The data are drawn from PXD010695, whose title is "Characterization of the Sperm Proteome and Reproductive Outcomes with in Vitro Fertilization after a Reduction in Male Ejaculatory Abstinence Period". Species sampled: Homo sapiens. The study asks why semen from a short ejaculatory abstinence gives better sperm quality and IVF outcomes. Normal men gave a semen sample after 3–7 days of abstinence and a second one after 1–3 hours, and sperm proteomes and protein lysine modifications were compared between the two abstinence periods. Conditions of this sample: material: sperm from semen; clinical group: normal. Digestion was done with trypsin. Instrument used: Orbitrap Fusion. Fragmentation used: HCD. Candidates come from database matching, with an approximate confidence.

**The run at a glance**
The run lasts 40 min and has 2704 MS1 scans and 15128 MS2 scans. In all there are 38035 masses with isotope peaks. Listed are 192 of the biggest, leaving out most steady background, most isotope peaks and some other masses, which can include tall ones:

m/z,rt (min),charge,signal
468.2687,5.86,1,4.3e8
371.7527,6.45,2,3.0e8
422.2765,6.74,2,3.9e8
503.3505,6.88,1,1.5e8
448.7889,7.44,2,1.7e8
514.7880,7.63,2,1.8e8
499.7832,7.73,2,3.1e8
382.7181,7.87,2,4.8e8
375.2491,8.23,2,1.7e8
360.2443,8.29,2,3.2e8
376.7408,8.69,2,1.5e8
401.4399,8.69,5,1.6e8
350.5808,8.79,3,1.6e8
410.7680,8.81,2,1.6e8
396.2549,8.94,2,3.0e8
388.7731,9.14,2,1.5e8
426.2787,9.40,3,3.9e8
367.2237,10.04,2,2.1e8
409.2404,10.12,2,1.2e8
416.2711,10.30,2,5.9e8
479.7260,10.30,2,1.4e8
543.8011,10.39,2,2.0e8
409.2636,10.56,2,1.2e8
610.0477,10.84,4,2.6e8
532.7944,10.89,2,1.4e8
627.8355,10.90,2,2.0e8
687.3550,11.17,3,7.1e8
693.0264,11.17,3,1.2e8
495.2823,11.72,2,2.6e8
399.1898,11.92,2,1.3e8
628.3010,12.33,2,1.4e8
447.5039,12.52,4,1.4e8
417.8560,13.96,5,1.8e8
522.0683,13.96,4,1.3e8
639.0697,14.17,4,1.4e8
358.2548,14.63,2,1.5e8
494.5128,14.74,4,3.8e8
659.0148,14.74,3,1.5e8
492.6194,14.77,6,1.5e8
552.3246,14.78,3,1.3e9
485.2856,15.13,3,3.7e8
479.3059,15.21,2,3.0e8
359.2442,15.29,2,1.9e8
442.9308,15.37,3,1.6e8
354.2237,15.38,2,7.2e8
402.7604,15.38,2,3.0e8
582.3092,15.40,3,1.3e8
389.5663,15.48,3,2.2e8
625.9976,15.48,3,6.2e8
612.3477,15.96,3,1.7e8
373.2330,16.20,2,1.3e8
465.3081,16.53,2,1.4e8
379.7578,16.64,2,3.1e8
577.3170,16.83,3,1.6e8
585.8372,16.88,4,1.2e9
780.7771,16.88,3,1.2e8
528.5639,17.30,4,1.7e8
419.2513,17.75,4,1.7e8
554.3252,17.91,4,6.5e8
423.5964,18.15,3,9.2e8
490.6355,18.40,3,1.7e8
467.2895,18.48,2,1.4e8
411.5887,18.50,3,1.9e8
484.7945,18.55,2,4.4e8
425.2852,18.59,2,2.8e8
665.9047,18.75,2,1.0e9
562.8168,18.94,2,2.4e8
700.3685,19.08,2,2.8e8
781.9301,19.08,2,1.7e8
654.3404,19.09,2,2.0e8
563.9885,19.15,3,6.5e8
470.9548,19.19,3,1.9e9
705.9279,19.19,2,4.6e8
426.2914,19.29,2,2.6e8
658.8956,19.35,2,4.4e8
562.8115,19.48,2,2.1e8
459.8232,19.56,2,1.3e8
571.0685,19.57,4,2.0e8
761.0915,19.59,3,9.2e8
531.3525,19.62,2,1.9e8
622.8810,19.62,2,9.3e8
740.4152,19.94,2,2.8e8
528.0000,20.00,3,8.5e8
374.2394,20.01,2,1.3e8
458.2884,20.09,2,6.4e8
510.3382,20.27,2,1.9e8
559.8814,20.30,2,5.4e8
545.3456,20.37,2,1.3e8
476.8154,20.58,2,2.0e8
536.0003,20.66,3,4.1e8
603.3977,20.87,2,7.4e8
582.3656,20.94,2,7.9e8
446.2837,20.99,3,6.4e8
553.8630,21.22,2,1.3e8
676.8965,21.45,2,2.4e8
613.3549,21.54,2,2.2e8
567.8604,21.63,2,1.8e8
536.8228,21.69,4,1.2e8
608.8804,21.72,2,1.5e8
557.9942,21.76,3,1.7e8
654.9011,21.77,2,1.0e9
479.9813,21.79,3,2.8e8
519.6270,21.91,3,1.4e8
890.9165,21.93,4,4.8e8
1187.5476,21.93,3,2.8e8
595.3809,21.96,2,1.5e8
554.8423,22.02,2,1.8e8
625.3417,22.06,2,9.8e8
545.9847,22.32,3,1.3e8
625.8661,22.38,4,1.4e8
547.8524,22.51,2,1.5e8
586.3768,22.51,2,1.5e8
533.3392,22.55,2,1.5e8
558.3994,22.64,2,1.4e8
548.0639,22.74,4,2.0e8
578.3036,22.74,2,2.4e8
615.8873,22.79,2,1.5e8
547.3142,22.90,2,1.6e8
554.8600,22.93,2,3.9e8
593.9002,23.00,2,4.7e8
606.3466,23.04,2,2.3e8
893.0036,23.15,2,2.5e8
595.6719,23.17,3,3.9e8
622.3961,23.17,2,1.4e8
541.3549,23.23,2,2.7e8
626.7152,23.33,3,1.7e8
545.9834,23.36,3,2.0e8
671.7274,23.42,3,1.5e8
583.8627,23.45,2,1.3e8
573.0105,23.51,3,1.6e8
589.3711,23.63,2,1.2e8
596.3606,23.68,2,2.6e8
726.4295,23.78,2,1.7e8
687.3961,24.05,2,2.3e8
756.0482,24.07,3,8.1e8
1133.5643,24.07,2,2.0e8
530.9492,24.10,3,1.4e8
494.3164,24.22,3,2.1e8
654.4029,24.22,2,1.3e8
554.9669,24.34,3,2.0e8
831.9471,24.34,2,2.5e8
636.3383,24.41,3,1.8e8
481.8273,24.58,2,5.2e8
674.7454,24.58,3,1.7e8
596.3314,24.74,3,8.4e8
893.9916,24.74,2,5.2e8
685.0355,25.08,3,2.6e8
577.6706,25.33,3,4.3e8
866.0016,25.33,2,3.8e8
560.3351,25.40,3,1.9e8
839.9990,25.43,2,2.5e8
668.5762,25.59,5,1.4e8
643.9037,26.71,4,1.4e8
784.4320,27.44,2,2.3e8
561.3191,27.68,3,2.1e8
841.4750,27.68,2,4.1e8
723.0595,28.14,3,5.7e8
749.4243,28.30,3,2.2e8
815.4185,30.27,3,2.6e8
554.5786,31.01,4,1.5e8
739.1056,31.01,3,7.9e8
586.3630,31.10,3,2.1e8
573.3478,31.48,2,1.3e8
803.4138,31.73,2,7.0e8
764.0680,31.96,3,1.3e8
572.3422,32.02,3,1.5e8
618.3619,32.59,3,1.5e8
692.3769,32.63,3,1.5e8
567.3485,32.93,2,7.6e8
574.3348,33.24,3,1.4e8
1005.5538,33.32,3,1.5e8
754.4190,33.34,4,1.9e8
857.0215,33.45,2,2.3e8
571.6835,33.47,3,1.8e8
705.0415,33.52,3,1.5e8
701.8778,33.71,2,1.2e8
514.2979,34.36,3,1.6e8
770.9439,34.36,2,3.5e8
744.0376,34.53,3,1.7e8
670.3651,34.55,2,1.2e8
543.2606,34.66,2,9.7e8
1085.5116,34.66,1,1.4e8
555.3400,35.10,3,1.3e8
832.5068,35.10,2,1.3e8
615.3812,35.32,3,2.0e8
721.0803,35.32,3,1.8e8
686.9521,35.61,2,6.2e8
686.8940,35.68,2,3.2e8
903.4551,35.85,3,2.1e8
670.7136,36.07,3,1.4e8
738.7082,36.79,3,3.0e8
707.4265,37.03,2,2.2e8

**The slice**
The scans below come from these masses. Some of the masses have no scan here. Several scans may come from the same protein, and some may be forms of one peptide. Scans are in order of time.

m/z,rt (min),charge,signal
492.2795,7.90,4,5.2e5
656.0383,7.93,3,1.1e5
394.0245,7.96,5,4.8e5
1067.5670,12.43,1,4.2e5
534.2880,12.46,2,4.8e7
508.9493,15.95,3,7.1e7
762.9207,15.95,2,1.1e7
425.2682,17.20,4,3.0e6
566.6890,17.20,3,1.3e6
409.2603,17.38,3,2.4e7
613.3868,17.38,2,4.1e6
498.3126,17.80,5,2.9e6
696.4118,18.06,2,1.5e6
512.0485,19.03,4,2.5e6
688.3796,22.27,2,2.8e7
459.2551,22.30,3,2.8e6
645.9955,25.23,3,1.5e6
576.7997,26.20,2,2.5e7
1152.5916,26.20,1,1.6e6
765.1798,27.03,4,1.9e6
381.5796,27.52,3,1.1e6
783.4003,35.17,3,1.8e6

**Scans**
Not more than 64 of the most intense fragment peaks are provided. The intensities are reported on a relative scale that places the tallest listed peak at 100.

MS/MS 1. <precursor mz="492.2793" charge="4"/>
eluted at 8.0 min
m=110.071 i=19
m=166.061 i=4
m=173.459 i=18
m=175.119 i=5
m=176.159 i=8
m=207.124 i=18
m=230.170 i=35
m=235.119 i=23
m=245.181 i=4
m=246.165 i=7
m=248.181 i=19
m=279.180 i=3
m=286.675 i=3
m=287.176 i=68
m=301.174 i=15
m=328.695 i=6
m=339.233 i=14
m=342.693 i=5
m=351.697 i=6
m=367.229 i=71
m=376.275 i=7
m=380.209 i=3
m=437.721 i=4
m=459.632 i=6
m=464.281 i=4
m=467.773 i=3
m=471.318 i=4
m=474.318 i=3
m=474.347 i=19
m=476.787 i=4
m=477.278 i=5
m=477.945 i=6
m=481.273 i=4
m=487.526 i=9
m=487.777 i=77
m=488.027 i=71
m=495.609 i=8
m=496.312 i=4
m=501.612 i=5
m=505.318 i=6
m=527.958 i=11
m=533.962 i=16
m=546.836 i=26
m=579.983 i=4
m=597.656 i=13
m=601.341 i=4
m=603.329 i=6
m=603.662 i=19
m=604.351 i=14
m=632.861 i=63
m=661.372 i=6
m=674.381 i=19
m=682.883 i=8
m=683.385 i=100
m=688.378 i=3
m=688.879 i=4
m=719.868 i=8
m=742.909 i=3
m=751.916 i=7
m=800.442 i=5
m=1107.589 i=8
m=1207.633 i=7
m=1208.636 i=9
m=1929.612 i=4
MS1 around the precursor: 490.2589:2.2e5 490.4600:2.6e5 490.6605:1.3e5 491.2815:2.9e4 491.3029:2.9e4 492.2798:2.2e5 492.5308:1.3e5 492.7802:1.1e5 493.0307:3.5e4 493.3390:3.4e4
Labelled peaks:
683.385 y8 2+
487.777 prec-H2O 4+
488.027 prec-NH3 4+
367.229 b1
632.861 y7 2+
230.170 tag ion
546.836 y5 2+
235.119 internal-PH
110.071 immonium H
674.381 y8-H2O 2+
207.124 internal-PH-CO
533.962 y10 3+
301.174 b3 2+
339.233 a1
604.351 y6 2+
376.275 y1
751.916 y9 2+
351.697 b4 2+
505.318 y2
501.612 y9 3+
800.442 y10 2+
342.693 b4-H2O 2+
437.721 b6 2+
601.341 b3
464.281 b2
496.312 y4 2+
380.209 b5 2+
742.909 y9-H2O 2+
Sequence: [+229.1629]-HPHTGDTK[+229.1629]EEK[+229.1629]
ID confidence: 0.99

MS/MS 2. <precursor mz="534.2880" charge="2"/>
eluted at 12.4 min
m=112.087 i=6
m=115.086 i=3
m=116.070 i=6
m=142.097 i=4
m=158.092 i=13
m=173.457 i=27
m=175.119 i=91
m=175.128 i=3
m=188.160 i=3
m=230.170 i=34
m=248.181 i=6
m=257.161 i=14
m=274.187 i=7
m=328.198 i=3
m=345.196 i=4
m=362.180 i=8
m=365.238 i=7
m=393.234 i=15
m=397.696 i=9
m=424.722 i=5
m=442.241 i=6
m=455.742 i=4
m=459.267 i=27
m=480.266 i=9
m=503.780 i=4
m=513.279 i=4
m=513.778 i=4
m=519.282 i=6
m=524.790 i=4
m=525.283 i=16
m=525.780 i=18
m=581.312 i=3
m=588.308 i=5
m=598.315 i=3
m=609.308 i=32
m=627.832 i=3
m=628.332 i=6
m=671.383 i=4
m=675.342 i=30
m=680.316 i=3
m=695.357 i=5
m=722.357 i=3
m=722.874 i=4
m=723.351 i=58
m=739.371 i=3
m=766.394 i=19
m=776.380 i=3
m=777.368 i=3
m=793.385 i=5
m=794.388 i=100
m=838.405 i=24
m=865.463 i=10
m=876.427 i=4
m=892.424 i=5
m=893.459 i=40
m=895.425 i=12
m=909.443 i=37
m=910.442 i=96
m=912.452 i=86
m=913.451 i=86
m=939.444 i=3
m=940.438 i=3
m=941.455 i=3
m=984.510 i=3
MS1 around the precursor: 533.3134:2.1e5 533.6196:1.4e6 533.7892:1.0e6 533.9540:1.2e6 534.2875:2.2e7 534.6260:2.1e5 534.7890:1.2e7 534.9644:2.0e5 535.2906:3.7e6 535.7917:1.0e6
Labelled peaks:
794.388 b5
175.119 y1
723.351 b4
893.459 b6
230.170 tag ion
609.308 b3
675.342 y6
459.267 y4
766.394 a5
525.780 prec-NH3 2+
525.283 prec-H2O 2+
393.234 b1
257.161 y2-NH3
158.092 y1-NH3
865.463 a6
480.266 b2
365.238 a1
274.187 y2
442.241 y4-NH3
112.087 immonium R-NH3
588.308 y5
695.357 a4
876.427 b6-NH3
581.312 a3
328.198 y3-NH3
776.380 b5-H2O
777.368 b5-NH3
Sequence: [+229.1629]-YSENAVR
ID confidence: 0.99

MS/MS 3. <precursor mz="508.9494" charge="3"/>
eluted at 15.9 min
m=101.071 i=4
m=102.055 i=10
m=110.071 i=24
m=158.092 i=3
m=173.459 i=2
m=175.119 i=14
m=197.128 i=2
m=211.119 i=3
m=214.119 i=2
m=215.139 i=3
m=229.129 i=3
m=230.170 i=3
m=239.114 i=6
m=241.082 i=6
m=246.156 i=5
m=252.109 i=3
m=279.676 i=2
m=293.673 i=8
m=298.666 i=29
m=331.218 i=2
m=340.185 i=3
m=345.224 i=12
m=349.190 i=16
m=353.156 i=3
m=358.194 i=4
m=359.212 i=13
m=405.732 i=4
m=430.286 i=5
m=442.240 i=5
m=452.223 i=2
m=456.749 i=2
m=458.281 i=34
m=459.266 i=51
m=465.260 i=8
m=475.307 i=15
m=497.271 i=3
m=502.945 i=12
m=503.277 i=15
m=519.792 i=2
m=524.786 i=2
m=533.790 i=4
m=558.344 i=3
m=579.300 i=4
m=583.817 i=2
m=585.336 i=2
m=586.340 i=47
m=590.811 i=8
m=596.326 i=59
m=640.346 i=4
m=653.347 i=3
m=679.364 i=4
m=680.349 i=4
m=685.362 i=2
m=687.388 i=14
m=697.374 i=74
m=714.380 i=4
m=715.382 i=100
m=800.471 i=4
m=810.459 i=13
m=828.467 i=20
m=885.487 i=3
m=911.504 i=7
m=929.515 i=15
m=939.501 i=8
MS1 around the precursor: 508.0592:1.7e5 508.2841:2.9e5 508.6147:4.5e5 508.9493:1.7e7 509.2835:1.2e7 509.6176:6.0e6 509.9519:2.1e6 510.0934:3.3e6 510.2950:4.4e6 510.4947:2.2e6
Labelled peaks:
715.382 b4
697.374 y6
596.326 y5
459.266 y4
586.340 b3
458.281 b2
298.666 y5 2+
110.071 immonium H
828.467 b5
349.190 y6 2+
503.277 prec-NH3 3+
929.515 b6
687.388 a4
175.119 y1
810.459 y7
359.212 b1
502.945 prec-H2O 3+
345.224 y3
102.055 immonium E
590.811 b8 2+
939.501 y8
911.504 b6-H2O
239.114 internal-TH
442.240 y4-NH3
246.156 y2
430.286 a2
405.732 y7 2+
679.364 y6-H2O
579.300 y5-NH3
101.071 immonium Q
680.349 y6-NH3
533.790 b7 2+
800.471 a5
640.346 b9 2+
252.109 internal-HN
230.170 tag ion
558.344 a3
229.129 y2-NH3
215.139 internal-IT
353.156 internal-THN
158.092 y1-NH3
340.185 y6-H2O 2+
211.119 internal-TH-CO
197.128 internal-IT-H2O
452.223 internal-THNV
583.817 y10 2+
524.786 b7-H2O 2+
331.218 a1
214.119 internal-NV
Sequence: [+229.1629]-EVQEITHNVAR
ID confidence: 0.99

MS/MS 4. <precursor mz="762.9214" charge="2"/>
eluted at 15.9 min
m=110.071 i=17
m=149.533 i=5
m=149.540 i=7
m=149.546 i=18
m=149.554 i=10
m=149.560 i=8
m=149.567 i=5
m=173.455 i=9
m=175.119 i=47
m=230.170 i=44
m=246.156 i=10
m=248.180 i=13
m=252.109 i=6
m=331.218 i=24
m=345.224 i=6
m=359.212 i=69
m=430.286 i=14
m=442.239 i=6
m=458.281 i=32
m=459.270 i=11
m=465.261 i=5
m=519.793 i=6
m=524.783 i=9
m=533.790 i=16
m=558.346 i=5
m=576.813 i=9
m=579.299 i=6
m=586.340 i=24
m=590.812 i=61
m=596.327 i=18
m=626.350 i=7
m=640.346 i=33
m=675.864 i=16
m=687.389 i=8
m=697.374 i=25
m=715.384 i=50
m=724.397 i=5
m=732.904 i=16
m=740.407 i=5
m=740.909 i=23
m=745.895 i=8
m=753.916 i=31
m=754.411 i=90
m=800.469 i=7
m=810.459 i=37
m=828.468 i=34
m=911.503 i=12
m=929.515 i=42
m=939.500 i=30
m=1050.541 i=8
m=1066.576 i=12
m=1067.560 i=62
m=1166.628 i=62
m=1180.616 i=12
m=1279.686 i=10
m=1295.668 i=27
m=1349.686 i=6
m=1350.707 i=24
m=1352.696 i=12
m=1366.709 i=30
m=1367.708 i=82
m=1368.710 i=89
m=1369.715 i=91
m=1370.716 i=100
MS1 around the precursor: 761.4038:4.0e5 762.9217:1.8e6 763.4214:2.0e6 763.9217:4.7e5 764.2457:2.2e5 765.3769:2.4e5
The same neutral mass as scan 3, in a different charge state and at about the same time. Shared peaks include that scan's y1, y2, y3, y4, y5, y6, y7 and y8.
Labelled peaks:
754.411 prec-NH3 2+
359.212 b1
1067.560 y9
1166.628 y10
590.812 b8 2+
715.384 b4
175.119 y1
230.170 tag ion
929.515 b6
810.459 y7
828.468 b5
640.346 b9 2+
458.281 b2
753.916 prec-H2O 2+
939.500 y8
697.374 y6
586.340 b3
331.218 a1
596.327 y5
110.071 immonium H
675.864 b10 2+
533.790 b7 2+
430.286 a2
1180.616 b8
1066.576 b7
911.503 b6-H2O
459.270 y4
1279.686 b9
246.156 y2
524.783 b7-H2O 2+
687.389 a4
1050.541 y9-NH3
800.469 a5
252.109 internal-HN
442.239 y4-NH3
345.224 y3
579.299 y5-NH3
558.346 a3
Sequence: [+229.1629]-EVQEITHNVAR
ID confidence: 0.99

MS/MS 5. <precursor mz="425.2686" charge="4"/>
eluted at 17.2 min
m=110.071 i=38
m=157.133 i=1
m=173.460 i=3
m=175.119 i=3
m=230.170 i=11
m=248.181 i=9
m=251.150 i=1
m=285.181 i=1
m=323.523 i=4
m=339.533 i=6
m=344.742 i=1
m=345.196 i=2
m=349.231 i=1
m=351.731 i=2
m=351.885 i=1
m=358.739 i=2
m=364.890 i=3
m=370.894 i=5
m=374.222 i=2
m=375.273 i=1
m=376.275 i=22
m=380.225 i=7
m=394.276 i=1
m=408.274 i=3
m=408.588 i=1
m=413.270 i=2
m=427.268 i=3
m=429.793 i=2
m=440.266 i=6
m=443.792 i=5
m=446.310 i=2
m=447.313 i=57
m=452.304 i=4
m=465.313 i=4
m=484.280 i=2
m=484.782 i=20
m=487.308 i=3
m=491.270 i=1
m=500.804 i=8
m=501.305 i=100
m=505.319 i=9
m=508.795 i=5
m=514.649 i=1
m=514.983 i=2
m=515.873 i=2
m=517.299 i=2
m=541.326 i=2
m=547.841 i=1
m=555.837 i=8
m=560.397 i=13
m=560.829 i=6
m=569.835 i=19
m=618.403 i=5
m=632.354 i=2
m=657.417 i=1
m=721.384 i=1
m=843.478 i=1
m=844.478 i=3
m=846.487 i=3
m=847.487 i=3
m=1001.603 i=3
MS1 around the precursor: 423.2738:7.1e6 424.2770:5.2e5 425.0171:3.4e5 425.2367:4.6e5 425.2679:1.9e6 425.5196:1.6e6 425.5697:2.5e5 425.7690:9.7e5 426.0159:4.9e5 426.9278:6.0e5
Labelled peaks:
501.305 b5 2+
447.313 y2
110.071 immonium H
376.275 y1
569.835 b6 2+
560.397 y3
230.170 tag ion
380.225 b6 3+
560.829 b6-H2O 2+
443.792 b4 2+
408.274 b3 2+
1001.603 b5
351.731 b2 2+
345.196 b1
657.417 internal-K[+229.1629]LAD
251.150 internal-HL
349.231 y4 2+
Sequence: [+229.1629]-DK[+229.1629]LADHLAK[+229.1629]
ID confidence: 0.99

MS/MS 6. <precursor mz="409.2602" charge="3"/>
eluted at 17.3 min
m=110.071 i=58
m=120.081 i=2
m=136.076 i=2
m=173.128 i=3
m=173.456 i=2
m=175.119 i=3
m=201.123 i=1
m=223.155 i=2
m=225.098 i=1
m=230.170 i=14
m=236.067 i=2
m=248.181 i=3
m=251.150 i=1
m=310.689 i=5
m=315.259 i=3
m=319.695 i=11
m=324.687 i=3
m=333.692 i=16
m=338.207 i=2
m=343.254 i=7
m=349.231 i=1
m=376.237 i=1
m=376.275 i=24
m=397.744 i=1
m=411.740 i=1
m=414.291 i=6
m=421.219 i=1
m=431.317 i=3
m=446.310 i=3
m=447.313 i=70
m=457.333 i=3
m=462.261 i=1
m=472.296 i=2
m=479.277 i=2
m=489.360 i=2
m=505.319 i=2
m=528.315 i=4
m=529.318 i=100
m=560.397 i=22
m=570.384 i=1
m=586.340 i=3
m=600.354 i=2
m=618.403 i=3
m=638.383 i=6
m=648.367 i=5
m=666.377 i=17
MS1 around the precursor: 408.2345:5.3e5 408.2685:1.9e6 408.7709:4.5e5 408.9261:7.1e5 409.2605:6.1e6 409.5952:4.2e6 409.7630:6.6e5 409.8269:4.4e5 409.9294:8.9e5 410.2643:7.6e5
Compared with scan 5, the neutral mass is about 472.29 Da lighter. The peaks in common include scan 5's y1, y2, y3 and y4 2+. Shifted by that mass, divided by the ion's charge: scan 5's b5 to 529.318 (b3 here), b6 2+ to 333.692 (b4 2+ here).
Labelled peaks:
529.318 b3
447.313 y2
110.071 immonium H
376.275 y1
560.397 y3
666.377 b4
333.692 b4 2+
230.170 tag ion
343.254 b1
414.291 b2
638.383 a4
648.367 b4-H2O
324.687 b4-H2O 2+
315.259 a1
223.155 internal-HL-CO
349.231 y4 2+
251.150 internal-HL
397.744 y5-H2O 2+
Sequence: [+229.1629]-LADHLAK[+229.1629]
ID confidence: 0.99

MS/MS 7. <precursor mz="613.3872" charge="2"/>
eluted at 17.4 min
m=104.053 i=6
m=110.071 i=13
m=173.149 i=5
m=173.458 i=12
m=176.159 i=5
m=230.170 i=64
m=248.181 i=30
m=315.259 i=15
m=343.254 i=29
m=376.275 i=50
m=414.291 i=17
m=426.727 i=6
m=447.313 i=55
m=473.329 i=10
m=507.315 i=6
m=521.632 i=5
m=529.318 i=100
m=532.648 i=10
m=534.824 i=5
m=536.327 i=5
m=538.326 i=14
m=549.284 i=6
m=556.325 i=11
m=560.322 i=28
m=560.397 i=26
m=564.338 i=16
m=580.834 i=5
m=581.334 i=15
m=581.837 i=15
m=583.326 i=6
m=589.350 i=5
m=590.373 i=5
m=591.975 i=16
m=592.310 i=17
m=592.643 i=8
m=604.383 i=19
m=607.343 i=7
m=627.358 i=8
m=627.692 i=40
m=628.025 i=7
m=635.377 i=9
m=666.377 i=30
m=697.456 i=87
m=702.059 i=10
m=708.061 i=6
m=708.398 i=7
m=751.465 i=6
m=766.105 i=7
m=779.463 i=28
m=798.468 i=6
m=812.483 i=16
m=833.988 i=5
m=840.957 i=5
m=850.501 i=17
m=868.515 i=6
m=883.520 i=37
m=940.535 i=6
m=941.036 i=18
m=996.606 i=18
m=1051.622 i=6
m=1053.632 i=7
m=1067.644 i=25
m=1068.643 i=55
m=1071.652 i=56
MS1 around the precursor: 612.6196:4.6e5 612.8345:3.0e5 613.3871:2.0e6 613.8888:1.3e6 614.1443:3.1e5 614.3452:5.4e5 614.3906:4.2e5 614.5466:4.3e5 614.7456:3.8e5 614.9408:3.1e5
The same neutral mass as scan 6, at another charge and at about the same time. The peaks in common include that scan's b1, b2, b3, b4, y1, y2 and y3.
Labelled peaks:
529.318 b3
697.456 y4
230.170 tag ion
447.313 y2
376.275 y1
883.520 y6
666.377 b4
343.254 b1
779.463 b5
560.397 y3
604.383 prec-H2O 2+
850.501 b6
414.291 b2
812.483 y5
315.259 a1
110.071 immonium H
751.465 a5
Sequence: [+229.1629]-LADHLAK[+229.1629]
ID confidence: 0.99

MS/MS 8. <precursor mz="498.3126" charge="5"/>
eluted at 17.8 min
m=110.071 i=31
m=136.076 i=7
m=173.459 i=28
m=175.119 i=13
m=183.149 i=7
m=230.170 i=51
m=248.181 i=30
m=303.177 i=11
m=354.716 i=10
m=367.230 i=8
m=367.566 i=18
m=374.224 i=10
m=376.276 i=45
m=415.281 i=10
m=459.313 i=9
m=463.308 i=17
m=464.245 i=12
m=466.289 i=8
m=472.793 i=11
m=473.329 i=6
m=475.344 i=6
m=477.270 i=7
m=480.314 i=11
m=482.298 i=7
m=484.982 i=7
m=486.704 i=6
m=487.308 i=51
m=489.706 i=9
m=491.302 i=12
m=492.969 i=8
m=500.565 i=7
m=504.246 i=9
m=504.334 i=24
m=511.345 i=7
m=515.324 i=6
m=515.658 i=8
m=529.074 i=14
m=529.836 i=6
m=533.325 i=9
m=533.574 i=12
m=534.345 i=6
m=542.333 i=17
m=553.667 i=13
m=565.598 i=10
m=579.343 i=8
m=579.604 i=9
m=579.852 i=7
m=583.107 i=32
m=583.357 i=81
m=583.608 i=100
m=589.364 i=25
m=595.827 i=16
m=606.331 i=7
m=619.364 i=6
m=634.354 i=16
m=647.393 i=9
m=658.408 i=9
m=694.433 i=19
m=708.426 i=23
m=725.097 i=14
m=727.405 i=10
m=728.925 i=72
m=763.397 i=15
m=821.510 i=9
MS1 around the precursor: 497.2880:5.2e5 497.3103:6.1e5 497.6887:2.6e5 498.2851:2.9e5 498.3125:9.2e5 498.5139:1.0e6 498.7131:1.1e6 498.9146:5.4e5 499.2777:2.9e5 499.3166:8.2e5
Labelled peaks:
230.170 tag ion
376.276 y1
589.364 y6 2+
694.433 y8 2+
367.566 b5 3+
542.333 b5-NH3 2+
553.667 y10 3+
491.302 y2
472.793 b4 2+
415.281 b3 2+
515.658 y9 3+ M+1
482.298 y4 2+
606.331 y3
529.836 y5-H2O 2+
515.324 y9 3+
Sequence: [+229.1629]-IK[+229.1629]EDRPITIK[+229.1629]DDK[+229.1629]
ID confidence: 0.99

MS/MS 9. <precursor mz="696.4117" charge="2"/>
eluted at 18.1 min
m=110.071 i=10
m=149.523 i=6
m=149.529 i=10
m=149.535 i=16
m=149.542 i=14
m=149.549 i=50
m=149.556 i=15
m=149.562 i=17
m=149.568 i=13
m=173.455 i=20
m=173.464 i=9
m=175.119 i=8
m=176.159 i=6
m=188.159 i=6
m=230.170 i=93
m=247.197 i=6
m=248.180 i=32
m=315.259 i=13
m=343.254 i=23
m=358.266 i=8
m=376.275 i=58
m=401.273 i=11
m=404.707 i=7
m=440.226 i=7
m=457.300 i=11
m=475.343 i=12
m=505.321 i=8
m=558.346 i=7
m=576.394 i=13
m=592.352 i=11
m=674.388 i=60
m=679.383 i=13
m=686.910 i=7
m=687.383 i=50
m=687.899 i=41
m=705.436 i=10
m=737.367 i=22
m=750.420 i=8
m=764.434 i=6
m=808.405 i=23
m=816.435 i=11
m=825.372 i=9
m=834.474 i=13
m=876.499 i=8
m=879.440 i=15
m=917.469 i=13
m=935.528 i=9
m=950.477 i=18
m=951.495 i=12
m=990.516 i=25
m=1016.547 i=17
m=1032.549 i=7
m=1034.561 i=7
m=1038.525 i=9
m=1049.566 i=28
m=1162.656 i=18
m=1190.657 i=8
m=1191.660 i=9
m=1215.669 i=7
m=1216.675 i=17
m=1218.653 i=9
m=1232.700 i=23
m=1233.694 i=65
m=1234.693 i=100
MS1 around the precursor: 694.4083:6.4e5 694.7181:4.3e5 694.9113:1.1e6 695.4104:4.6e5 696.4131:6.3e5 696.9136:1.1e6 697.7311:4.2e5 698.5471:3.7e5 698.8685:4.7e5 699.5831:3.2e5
Labelled peaks:
230.170 tag ion
376.275 y1
687.383 b4
687.899 prec-NH3 2+
1049.566 y7
343.254 b1
1016.547 b7
917.469 b6
834.474 y5
315.259 a1
576.394 y3
475.343 y2
816.435 b5
457.300 b2
705.436 y4
935.528 y6
358.266 y1-H2O
1032.549 y7-NH3
558.346 b3
Sequence: [+229.1629]-LNTEETVK[+229.1629]
ID confidence: 0.99

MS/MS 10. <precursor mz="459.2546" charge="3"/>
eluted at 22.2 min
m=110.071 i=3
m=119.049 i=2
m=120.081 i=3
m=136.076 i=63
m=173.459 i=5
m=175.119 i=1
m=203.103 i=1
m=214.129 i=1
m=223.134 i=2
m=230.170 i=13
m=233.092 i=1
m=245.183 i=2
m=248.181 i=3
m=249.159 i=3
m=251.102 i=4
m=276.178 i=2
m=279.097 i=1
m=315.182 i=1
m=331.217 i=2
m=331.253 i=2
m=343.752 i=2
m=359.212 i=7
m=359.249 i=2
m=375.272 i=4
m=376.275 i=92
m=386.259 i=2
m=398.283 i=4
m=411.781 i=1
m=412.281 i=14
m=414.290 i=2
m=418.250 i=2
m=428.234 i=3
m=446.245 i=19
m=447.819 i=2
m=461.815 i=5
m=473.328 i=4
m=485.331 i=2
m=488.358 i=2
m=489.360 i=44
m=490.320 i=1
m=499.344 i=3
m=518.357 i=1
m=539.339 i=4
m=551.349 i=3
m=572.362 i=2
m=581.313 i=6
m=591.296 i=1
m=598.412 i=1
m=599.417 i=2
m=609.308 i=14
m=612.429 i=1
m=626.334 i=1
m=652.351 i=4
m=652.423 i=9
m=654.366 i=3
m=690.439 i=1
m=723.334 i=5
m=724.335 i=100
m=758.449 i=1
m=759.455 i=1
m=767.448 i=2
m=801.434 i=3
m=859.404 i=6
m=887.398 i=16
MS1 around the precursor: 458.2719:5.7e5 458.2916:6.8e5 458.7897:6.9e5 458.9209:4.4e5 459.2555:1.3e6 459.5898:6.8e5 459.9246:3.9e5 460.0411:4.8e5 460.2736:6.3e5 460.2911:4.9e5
Labelled peaks:
724.335 b4
376.275 y1
136.076 immonium Y
489.360 y2
446.245 b2
887.398 b5
609.308 b3
230.170 tag ion
652.423 y3
359.212 b1
859.404 a5
581.313 a3
251.102 internal-SY
428.234 b2-H2O
418.250 a2
767.448 y4
245.183 y2 2+
331.217 a1
359.249 y1-NH3
591.296 b3-H2O
233.092 internal-SY-H2O
279.097 internal-YD
Sequence: [+229.1629]-ESYDYLK[+229.1629]
ID confidence: 0.99

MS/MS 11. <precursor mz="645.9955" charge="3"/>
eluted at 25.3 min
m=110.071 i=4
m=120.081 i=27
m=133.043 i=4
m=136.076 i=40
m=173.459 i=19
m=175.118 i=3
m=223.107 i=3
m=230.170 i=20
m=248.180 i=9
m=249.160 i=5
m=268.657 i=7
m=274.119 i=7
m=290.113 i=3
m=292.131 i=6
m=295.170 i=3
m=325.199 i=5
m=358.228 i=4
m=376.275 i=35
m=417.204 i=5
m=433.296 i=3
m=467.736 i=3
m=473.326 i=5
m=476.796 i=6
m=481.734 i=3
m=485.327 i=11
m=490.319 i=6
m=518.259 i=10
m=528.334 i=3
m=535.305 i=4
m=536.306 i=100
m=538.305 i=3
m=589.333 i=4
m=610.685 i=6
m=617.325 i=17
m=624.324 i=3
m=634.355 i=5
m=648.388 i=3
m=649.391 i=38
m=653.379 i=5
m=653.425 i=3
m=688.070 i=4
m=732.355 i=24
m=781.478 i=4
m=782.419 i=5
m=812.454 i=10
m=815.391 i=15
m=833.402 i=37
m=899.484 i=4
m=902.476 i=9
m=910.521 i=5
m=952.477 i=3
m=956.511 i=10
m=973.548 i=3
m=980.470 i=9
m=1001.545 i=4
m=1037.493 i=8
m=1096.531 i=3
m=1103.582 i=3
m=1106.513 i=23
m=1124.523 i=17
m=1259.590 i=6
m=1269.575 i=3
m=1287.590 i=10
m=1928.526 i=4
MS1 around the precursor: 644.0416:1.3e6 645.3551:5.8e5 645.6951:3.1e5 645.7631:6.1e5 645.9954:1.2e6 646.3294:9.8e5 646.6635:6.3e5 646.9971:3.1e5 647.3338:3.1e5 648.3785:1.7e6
Labelled peaks:
536.306 y2
136.076 immonium Y
649.391 y3
833.402 b5
376.275 y1
120.081 immonium F
732.355 b4
1106.513 b8-H2O
230.170 tag ion
617.325 b3
1124.523 b8
815.391 b5-H2O
812.454 y4
518.259 b2
956.511 y6
1287.590 b9
980.470 b6
1037.493 b7
274.119 internal-FGS-H2O
268.657 y2 2+
292.131 internal-FGS
1259.590 a9
325.199 y3 2+
899.484 y5
358.228 b1
133.043 immonium C(cam)
589.333 a3
1103.582 y7
952.477 a6
1096.531 a8
1269.575 b9-H2O
Sequence: [+229.1629]-QC[+57.0215]VN[+0.9840]TFGSYIC[+57.0215]K[+229.1629]
ID confidence: 0.99

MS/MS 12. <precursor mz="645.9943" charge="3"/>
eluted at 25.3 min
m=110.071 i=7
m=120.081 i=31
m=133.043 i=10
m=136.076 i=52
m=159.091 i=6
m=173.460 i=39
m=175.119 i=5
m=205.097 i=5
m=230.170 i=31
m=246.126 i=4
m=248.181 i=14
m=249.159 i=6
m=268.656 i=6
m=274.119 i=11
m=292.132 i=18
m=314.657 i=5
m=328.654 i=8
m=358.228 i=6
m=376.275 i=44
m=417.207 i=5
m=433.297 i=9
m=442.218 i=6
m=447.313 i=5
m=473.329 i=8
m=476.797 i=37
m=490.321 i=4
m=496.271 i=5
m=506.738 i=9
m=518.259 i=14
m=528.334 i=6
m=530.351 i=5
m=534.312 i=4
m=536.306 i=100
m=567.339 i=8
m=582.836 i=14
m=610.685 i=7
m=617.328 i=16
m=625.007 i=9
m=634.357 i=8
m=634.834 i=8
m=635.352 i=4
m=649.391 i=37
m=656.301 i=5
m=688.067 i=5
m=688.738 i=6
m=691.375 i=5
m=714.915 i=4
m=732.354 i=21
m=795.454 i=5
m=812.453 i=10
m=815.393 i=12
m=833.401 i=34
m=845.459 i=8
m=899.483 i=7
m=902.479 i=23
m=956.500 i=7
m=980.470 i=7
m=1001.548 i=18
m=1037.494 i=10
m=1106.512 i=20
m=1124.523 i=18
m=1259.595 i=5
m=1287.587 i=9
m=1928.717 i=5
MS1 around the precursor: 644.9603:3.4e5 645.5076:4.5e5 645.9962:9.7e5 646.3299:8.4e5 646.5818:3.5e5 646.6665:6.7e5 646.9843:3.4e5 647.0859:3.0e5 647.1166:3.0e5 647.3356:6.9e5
Same precursor as scan 11 and at about the same time. Recurring here: scan 11's b9, y1, y2, y2 2+, y3, y4, y5 and y6.
Labelled peaks:
536.306 y2
136.076 immonium Y
376.275 y1
649.391 y3
833.401 b5
120.081 immonium F
230.170 tag ion
732.354 b4
1106.512 b8-H2O
1124.523 b8
617.328 b3
518.259 b2
815.393 b5-H2O
812.453 y4
1037.494 b7
133.043 immonium C(cam)
1287.587 b9
980.470 b6
899.483 y5
956.500 y6
268.656 y2 2+
358.228 b1
1259.595 a9
205.097 internal-FG
Sequence: [+229.1629]-QC[+57.0215]VN[+0.9840]TFGSYIC[+57.0215]K[+229.1629]
ID confidence: 0.99

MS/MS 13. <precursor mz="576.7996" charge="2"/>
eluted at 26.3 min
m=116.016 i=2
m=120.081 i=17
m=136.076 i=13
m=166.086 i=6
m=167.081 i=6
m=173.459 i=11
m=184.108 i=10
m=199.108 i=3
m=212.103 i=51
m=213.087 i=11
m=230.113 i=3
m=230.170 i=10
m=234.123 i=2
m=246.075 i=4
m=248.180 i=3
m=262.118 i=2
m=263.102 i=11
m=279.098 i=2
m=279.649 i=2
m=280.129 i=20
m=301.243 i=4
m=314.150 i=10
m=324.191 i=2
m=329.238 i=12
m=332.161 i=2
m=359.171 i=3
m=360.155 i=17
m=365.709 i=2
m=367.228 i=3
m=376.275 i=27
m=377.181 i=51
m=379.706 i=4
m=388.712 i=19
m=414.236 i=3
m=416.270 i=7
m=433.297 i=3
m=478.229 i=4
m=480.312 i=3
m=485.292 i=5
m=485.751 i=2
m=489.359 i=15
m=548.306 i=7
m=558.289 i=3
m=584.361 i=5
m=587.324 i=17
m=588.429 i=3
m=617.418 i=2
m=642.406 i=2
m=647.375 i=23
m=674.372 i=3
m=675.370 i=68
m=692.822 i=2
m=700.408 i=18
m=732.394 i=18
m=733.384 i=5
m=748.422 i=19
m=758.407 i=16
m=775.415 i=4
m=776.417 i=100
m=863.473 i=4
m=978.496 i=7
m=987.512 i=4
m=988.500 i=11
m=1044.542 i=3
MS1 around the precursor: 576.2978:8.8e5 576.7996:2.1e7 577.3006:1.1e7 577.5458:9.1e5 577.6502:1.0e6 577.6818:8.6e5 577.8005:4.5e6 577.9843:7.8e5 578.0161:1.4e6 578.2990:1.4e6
Labelled peaks:
776.417 b5
675.370 b4
212.103 internal-PN
377.181 y3
647.375 a4
280.129 y2
748.422 a5
120.081 immonium F
360.155 y3-NH3
758.407 b5-H2O
329.238 b1
263.102 y2-NH3
184.108 internal-PN-CO
230.170 tag ion
416.270 b2
548.306 a3
166.086 y1
301.243 a1
987.512 b7
478.229 y4
359.171 y3-H2O
558.289 b3-H2O
199.108 internal-TP
262.118 y2-H2O
Sequence: [+229.1629]-VSC[+57.0215]VTPNF
ID confidence: 0.99

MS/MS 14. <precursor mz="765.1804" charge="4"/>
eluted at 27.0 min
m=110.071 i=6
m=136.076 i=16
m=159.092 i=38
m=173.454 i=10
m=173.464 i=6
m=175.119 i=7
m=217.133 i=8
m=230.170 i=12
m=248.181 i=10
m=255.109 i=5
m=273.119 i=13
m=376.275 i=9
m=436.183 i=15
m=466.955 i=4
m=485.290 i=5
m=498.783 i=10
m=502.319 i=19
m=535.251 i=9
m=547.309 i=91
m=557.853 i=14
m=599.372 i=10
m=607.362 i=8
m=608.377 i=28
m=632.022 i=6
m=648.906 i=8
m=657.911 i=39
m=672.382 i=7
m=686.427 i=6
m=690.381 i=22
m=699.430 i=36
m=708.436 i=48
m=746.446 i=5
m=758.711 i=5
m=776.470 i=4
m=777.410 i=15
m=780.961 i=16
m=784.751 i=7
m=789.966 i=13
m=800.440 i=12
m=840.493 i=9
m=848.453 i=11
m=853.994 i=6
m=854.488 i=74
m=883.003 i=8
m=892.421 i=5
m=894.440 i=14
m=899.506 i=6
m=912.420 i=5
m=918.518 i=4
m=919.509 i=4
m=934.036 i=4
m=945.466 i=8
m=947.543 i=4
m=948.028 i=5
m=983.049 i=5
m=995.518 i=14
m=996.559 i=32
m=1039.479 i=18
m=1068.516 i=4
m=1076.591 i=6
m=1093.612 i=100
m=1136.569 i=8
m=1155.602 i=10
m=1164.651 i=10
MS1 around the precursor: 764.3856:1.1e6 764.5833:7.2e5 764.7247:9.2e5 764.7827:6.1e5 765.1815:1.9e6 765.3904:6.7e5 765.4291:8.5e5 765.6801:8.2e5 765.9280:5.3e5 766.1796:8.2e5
Labelled peaks:
1093.612 y10
547.309 y10 2+
854.488 b11 2+
708.436 b9 2+
657.911 b8 2+
159.092 immonium W
699.430 b9-H2O 2+
996.559 y9
608.377 b7 2+
136.076 immonium Y
780.961 b10-H2O 2+
557.853 b6 2+
789.966 b10 2+
800.440 y7
230.170 tag ion
599.372 b7-H2O 2+
498.783 y9 2+
1164.651 y11
648.906 b8-H2O 2+
672.382 y6
175.119 y1
1076.591 y10-NH3
899.506 y8
983.049 b13 2+
Sequence: [+229.1629]-K[+229.1629]NVSINTVTYEWAPPVQNQALAR
ID confidence: 0.99

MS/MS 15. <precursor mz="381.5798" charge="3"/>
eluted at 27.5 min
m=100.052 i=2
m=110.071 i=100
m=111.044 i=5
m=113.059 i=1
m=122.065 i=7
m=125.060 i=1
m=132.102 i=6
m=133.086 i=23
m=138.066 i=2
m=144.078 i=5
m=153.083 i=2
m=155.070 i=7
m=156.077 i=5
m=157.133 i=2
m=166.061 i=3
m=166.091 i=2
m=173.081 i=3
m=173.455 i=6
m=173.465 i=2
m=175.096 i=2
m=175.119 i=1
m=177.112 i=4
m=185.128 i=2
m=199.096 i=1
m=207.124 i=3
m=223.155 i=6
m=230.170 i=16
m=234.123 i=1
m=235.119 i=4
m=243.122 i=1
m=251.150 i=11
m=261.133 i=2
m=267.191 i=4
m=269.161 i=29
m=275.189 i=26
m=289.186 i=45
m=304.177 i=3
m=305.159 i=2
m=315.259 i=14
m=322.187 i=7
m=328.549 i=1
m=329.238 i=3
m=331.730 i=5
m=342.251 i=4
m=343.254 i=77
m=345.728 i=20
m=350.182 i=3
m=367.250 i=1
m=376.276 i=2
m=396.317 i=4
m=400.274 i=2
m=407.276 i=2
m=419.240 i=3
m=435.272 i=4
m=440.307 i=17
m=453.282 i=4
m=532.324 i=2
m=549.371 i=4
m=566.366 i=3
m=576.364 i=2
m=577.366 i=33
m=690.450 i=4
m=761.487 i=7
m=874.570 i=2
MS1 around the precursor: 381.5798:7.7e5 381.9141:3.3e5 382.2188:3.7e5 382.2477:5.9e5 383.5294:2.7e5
Labelled peaks:
110.071 immonium H
343.254 b1
289.186 b3 2+
577.366 b3
269.161 y2
345.728 b4 2+
440.307 b2
230.170 tag ion
315.259 a1
251.150 y2-H2O
322.187 internal-HLA
761.487 b5
132.102 y1
435.272 y4-H2O
690.450 b4
235.119 internal-PH
453.282 y4
549.371 a3
207.124 internal-PH-CO
419.240 internal-PHLA
566.366 y5
185.128 internal-LA
157.133 internal-LA-CO
532.324 internal-PHLAI
874.570 b6
Sequence: [+229.1629]-IPHLAIHL
ID confidence: 0.95

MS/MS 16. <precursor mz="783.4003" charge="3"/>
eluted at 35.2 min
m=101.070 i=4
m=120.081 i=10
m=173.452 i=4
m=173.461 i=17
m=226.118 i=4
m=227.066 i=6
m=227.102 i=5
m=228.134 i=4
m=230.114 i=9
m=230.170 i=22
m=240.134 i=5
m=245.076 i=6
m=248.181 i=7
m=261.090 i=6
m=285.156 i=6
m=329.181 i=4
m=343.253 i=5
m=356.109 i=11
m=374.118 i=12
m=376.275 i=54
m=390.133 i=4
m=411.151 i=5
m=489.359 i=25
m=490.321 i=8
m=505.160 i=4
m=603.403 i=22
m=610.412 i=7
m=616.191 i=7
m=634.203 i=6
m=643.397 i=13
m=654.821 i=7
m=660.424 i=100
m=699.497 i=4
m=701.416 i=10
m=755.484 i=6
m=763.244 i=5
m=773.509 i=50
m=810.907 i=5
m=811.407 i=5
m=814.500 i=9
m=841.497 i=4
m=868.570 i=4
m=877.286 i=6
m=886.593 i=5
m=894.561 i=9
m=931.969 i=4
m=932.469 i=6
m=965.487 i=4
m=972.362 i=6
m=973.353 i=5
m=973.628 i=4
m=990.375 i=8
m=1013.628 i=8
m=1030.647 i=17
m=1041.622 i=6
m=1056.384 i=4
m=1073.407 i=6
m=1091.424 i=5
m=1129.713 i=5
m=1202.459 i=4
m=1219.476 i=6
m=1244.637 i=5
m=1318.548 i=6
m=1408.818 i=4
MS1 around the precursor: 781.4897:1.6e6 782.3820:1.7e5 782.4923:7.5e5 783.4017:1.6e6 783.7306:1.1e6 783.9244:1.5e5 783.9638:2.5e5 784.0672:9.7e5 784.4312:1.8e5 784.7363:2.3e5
Labelled peaks:
660.424 y4
376.275 y1
773.509 y5
489.359 y2
230.170 tag ion
603.403 y3
1030.647 y8
643.397 y4-NH3
374.118 b3
356.109 b3-H2O
230.114 internal-TQ
1013.628 y8-NH3
990.375 b8
616.191 b5-H2O
1073.407 b9-H2O
285.156 internal-QVG
245.076 b2
972.362 b8-H2O
227.066 b2-H2O
1318.548 b11
261.090 internal-EM
1219.476 b10
877.286 b7
634.203 b5
886.593 y6
973.353 b8-NH3
1129.713 y9
763.244 b6
1091.424 b9
973.628 y7
228.134 internal-NL
1202.459 b10-NH3
390.133 internal-EME
101.070 immonium Q
505.160 b4
329.181 internal-NLT
Sequence: EDEMEENLTQVGSILGNLK[+229.1629]
ID confidence: 0.99

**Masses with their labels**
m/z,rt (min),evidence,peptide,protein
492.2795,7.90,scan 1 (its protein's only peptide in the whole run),[+229.1629]-HPHTGDTK[+229.1629]EEK[+229.1629],DAP (rests on one peptide)
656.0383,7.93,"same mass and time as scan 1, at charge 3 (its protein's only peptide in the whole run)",[+229.1629]-HPHTGDTK[+229.1629]EEK[+229.1629],DAP (rests on one peptide)
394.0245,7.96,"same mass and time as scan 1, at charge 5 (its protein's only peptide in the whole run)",[+229.1629]-HPHTGDTK[+229.1629]EEK[+229.1629],DAP (rests on one peptide)
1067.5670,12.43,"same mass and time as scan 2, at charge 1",[+229.1629]-YSENAVR,TEKT1
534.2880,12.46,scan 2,[+229.1629]-YSENAVR,TEKT1
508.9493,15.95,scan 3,[+229.1629]-EVQEITHNVAR,TEKT1
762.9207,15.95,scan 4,[+229.1629]-EVQEITHNVAR,TEKT1
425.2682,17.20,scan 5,[+229.1629]-DK[+229.1629]LADHLAK[+229.1629],TEKT1
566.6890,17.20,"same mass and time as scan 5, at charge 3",[+229.1629]-DK[+229.1629]LADHLAK[+229.1629],TEKT1
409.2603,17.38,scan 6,[+229.1629]-LADHLAK[+229.1629],TEKT1
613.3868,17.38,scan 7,[+229.1629]-LADHLAK[+229.1629],TEKT1
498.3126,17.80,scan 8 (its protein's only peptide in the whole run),[+229.1629]-IK[+229.1629]EDRPITIK[+229.1629]DDK[+229.1629],VPS28 (rests on one peptide)
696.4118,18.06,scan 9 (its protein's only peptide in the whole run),[+229.1629]-LNTEETVK[+229.1629],PIK3CB (rests on one peptide)
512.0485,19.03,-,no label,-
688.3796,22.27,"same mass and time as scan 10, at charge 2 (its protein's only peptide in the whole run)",[+229.1629]-ESYDYLK[+229.1629],VPS29 (rests on one peptide)
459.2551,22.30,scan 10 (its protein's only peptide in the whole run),[+229.1629]-ESYDYLK[+229.1629],VPS29 (rests on one peptide)
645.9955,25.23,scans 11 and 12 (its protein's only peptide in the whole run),[+229.1629]-QC[+57.0215]VN[+0.9840]TFGSYIC[+57.0215]K[+229.1629],NPNT (rests on one peptide)
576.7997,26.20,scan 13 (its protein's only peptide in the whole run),[+229.1629]-VSC[+57.0215]VTPNF,WFDC2 (rests on one peptide)
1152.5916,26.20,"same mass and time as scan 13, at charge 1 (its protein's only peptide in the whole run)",[+229.1629]-VSC[+57.0215]VTPNF,WFDC2 (rests on one peptide)
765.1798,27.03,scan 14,[+229.1629]-K[+229.1629]NVSINTVTYEWAPPVQNQALAR,TES
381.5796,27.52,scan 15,[+229.1629]-IPHLAIHL,DNPEP (or a close relative)
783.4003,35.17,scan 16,EDEMEENLTQVGSILGNLK[+229.1629],SNAP23

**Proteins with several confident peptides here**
- Scans 2, 3, 4, 5, 6 and 7: 4 peptides of Tektin-1 (TEKT1, Q969V4). These scans cover residues 200-206, 276-284 and 340-350 of its 418 residues.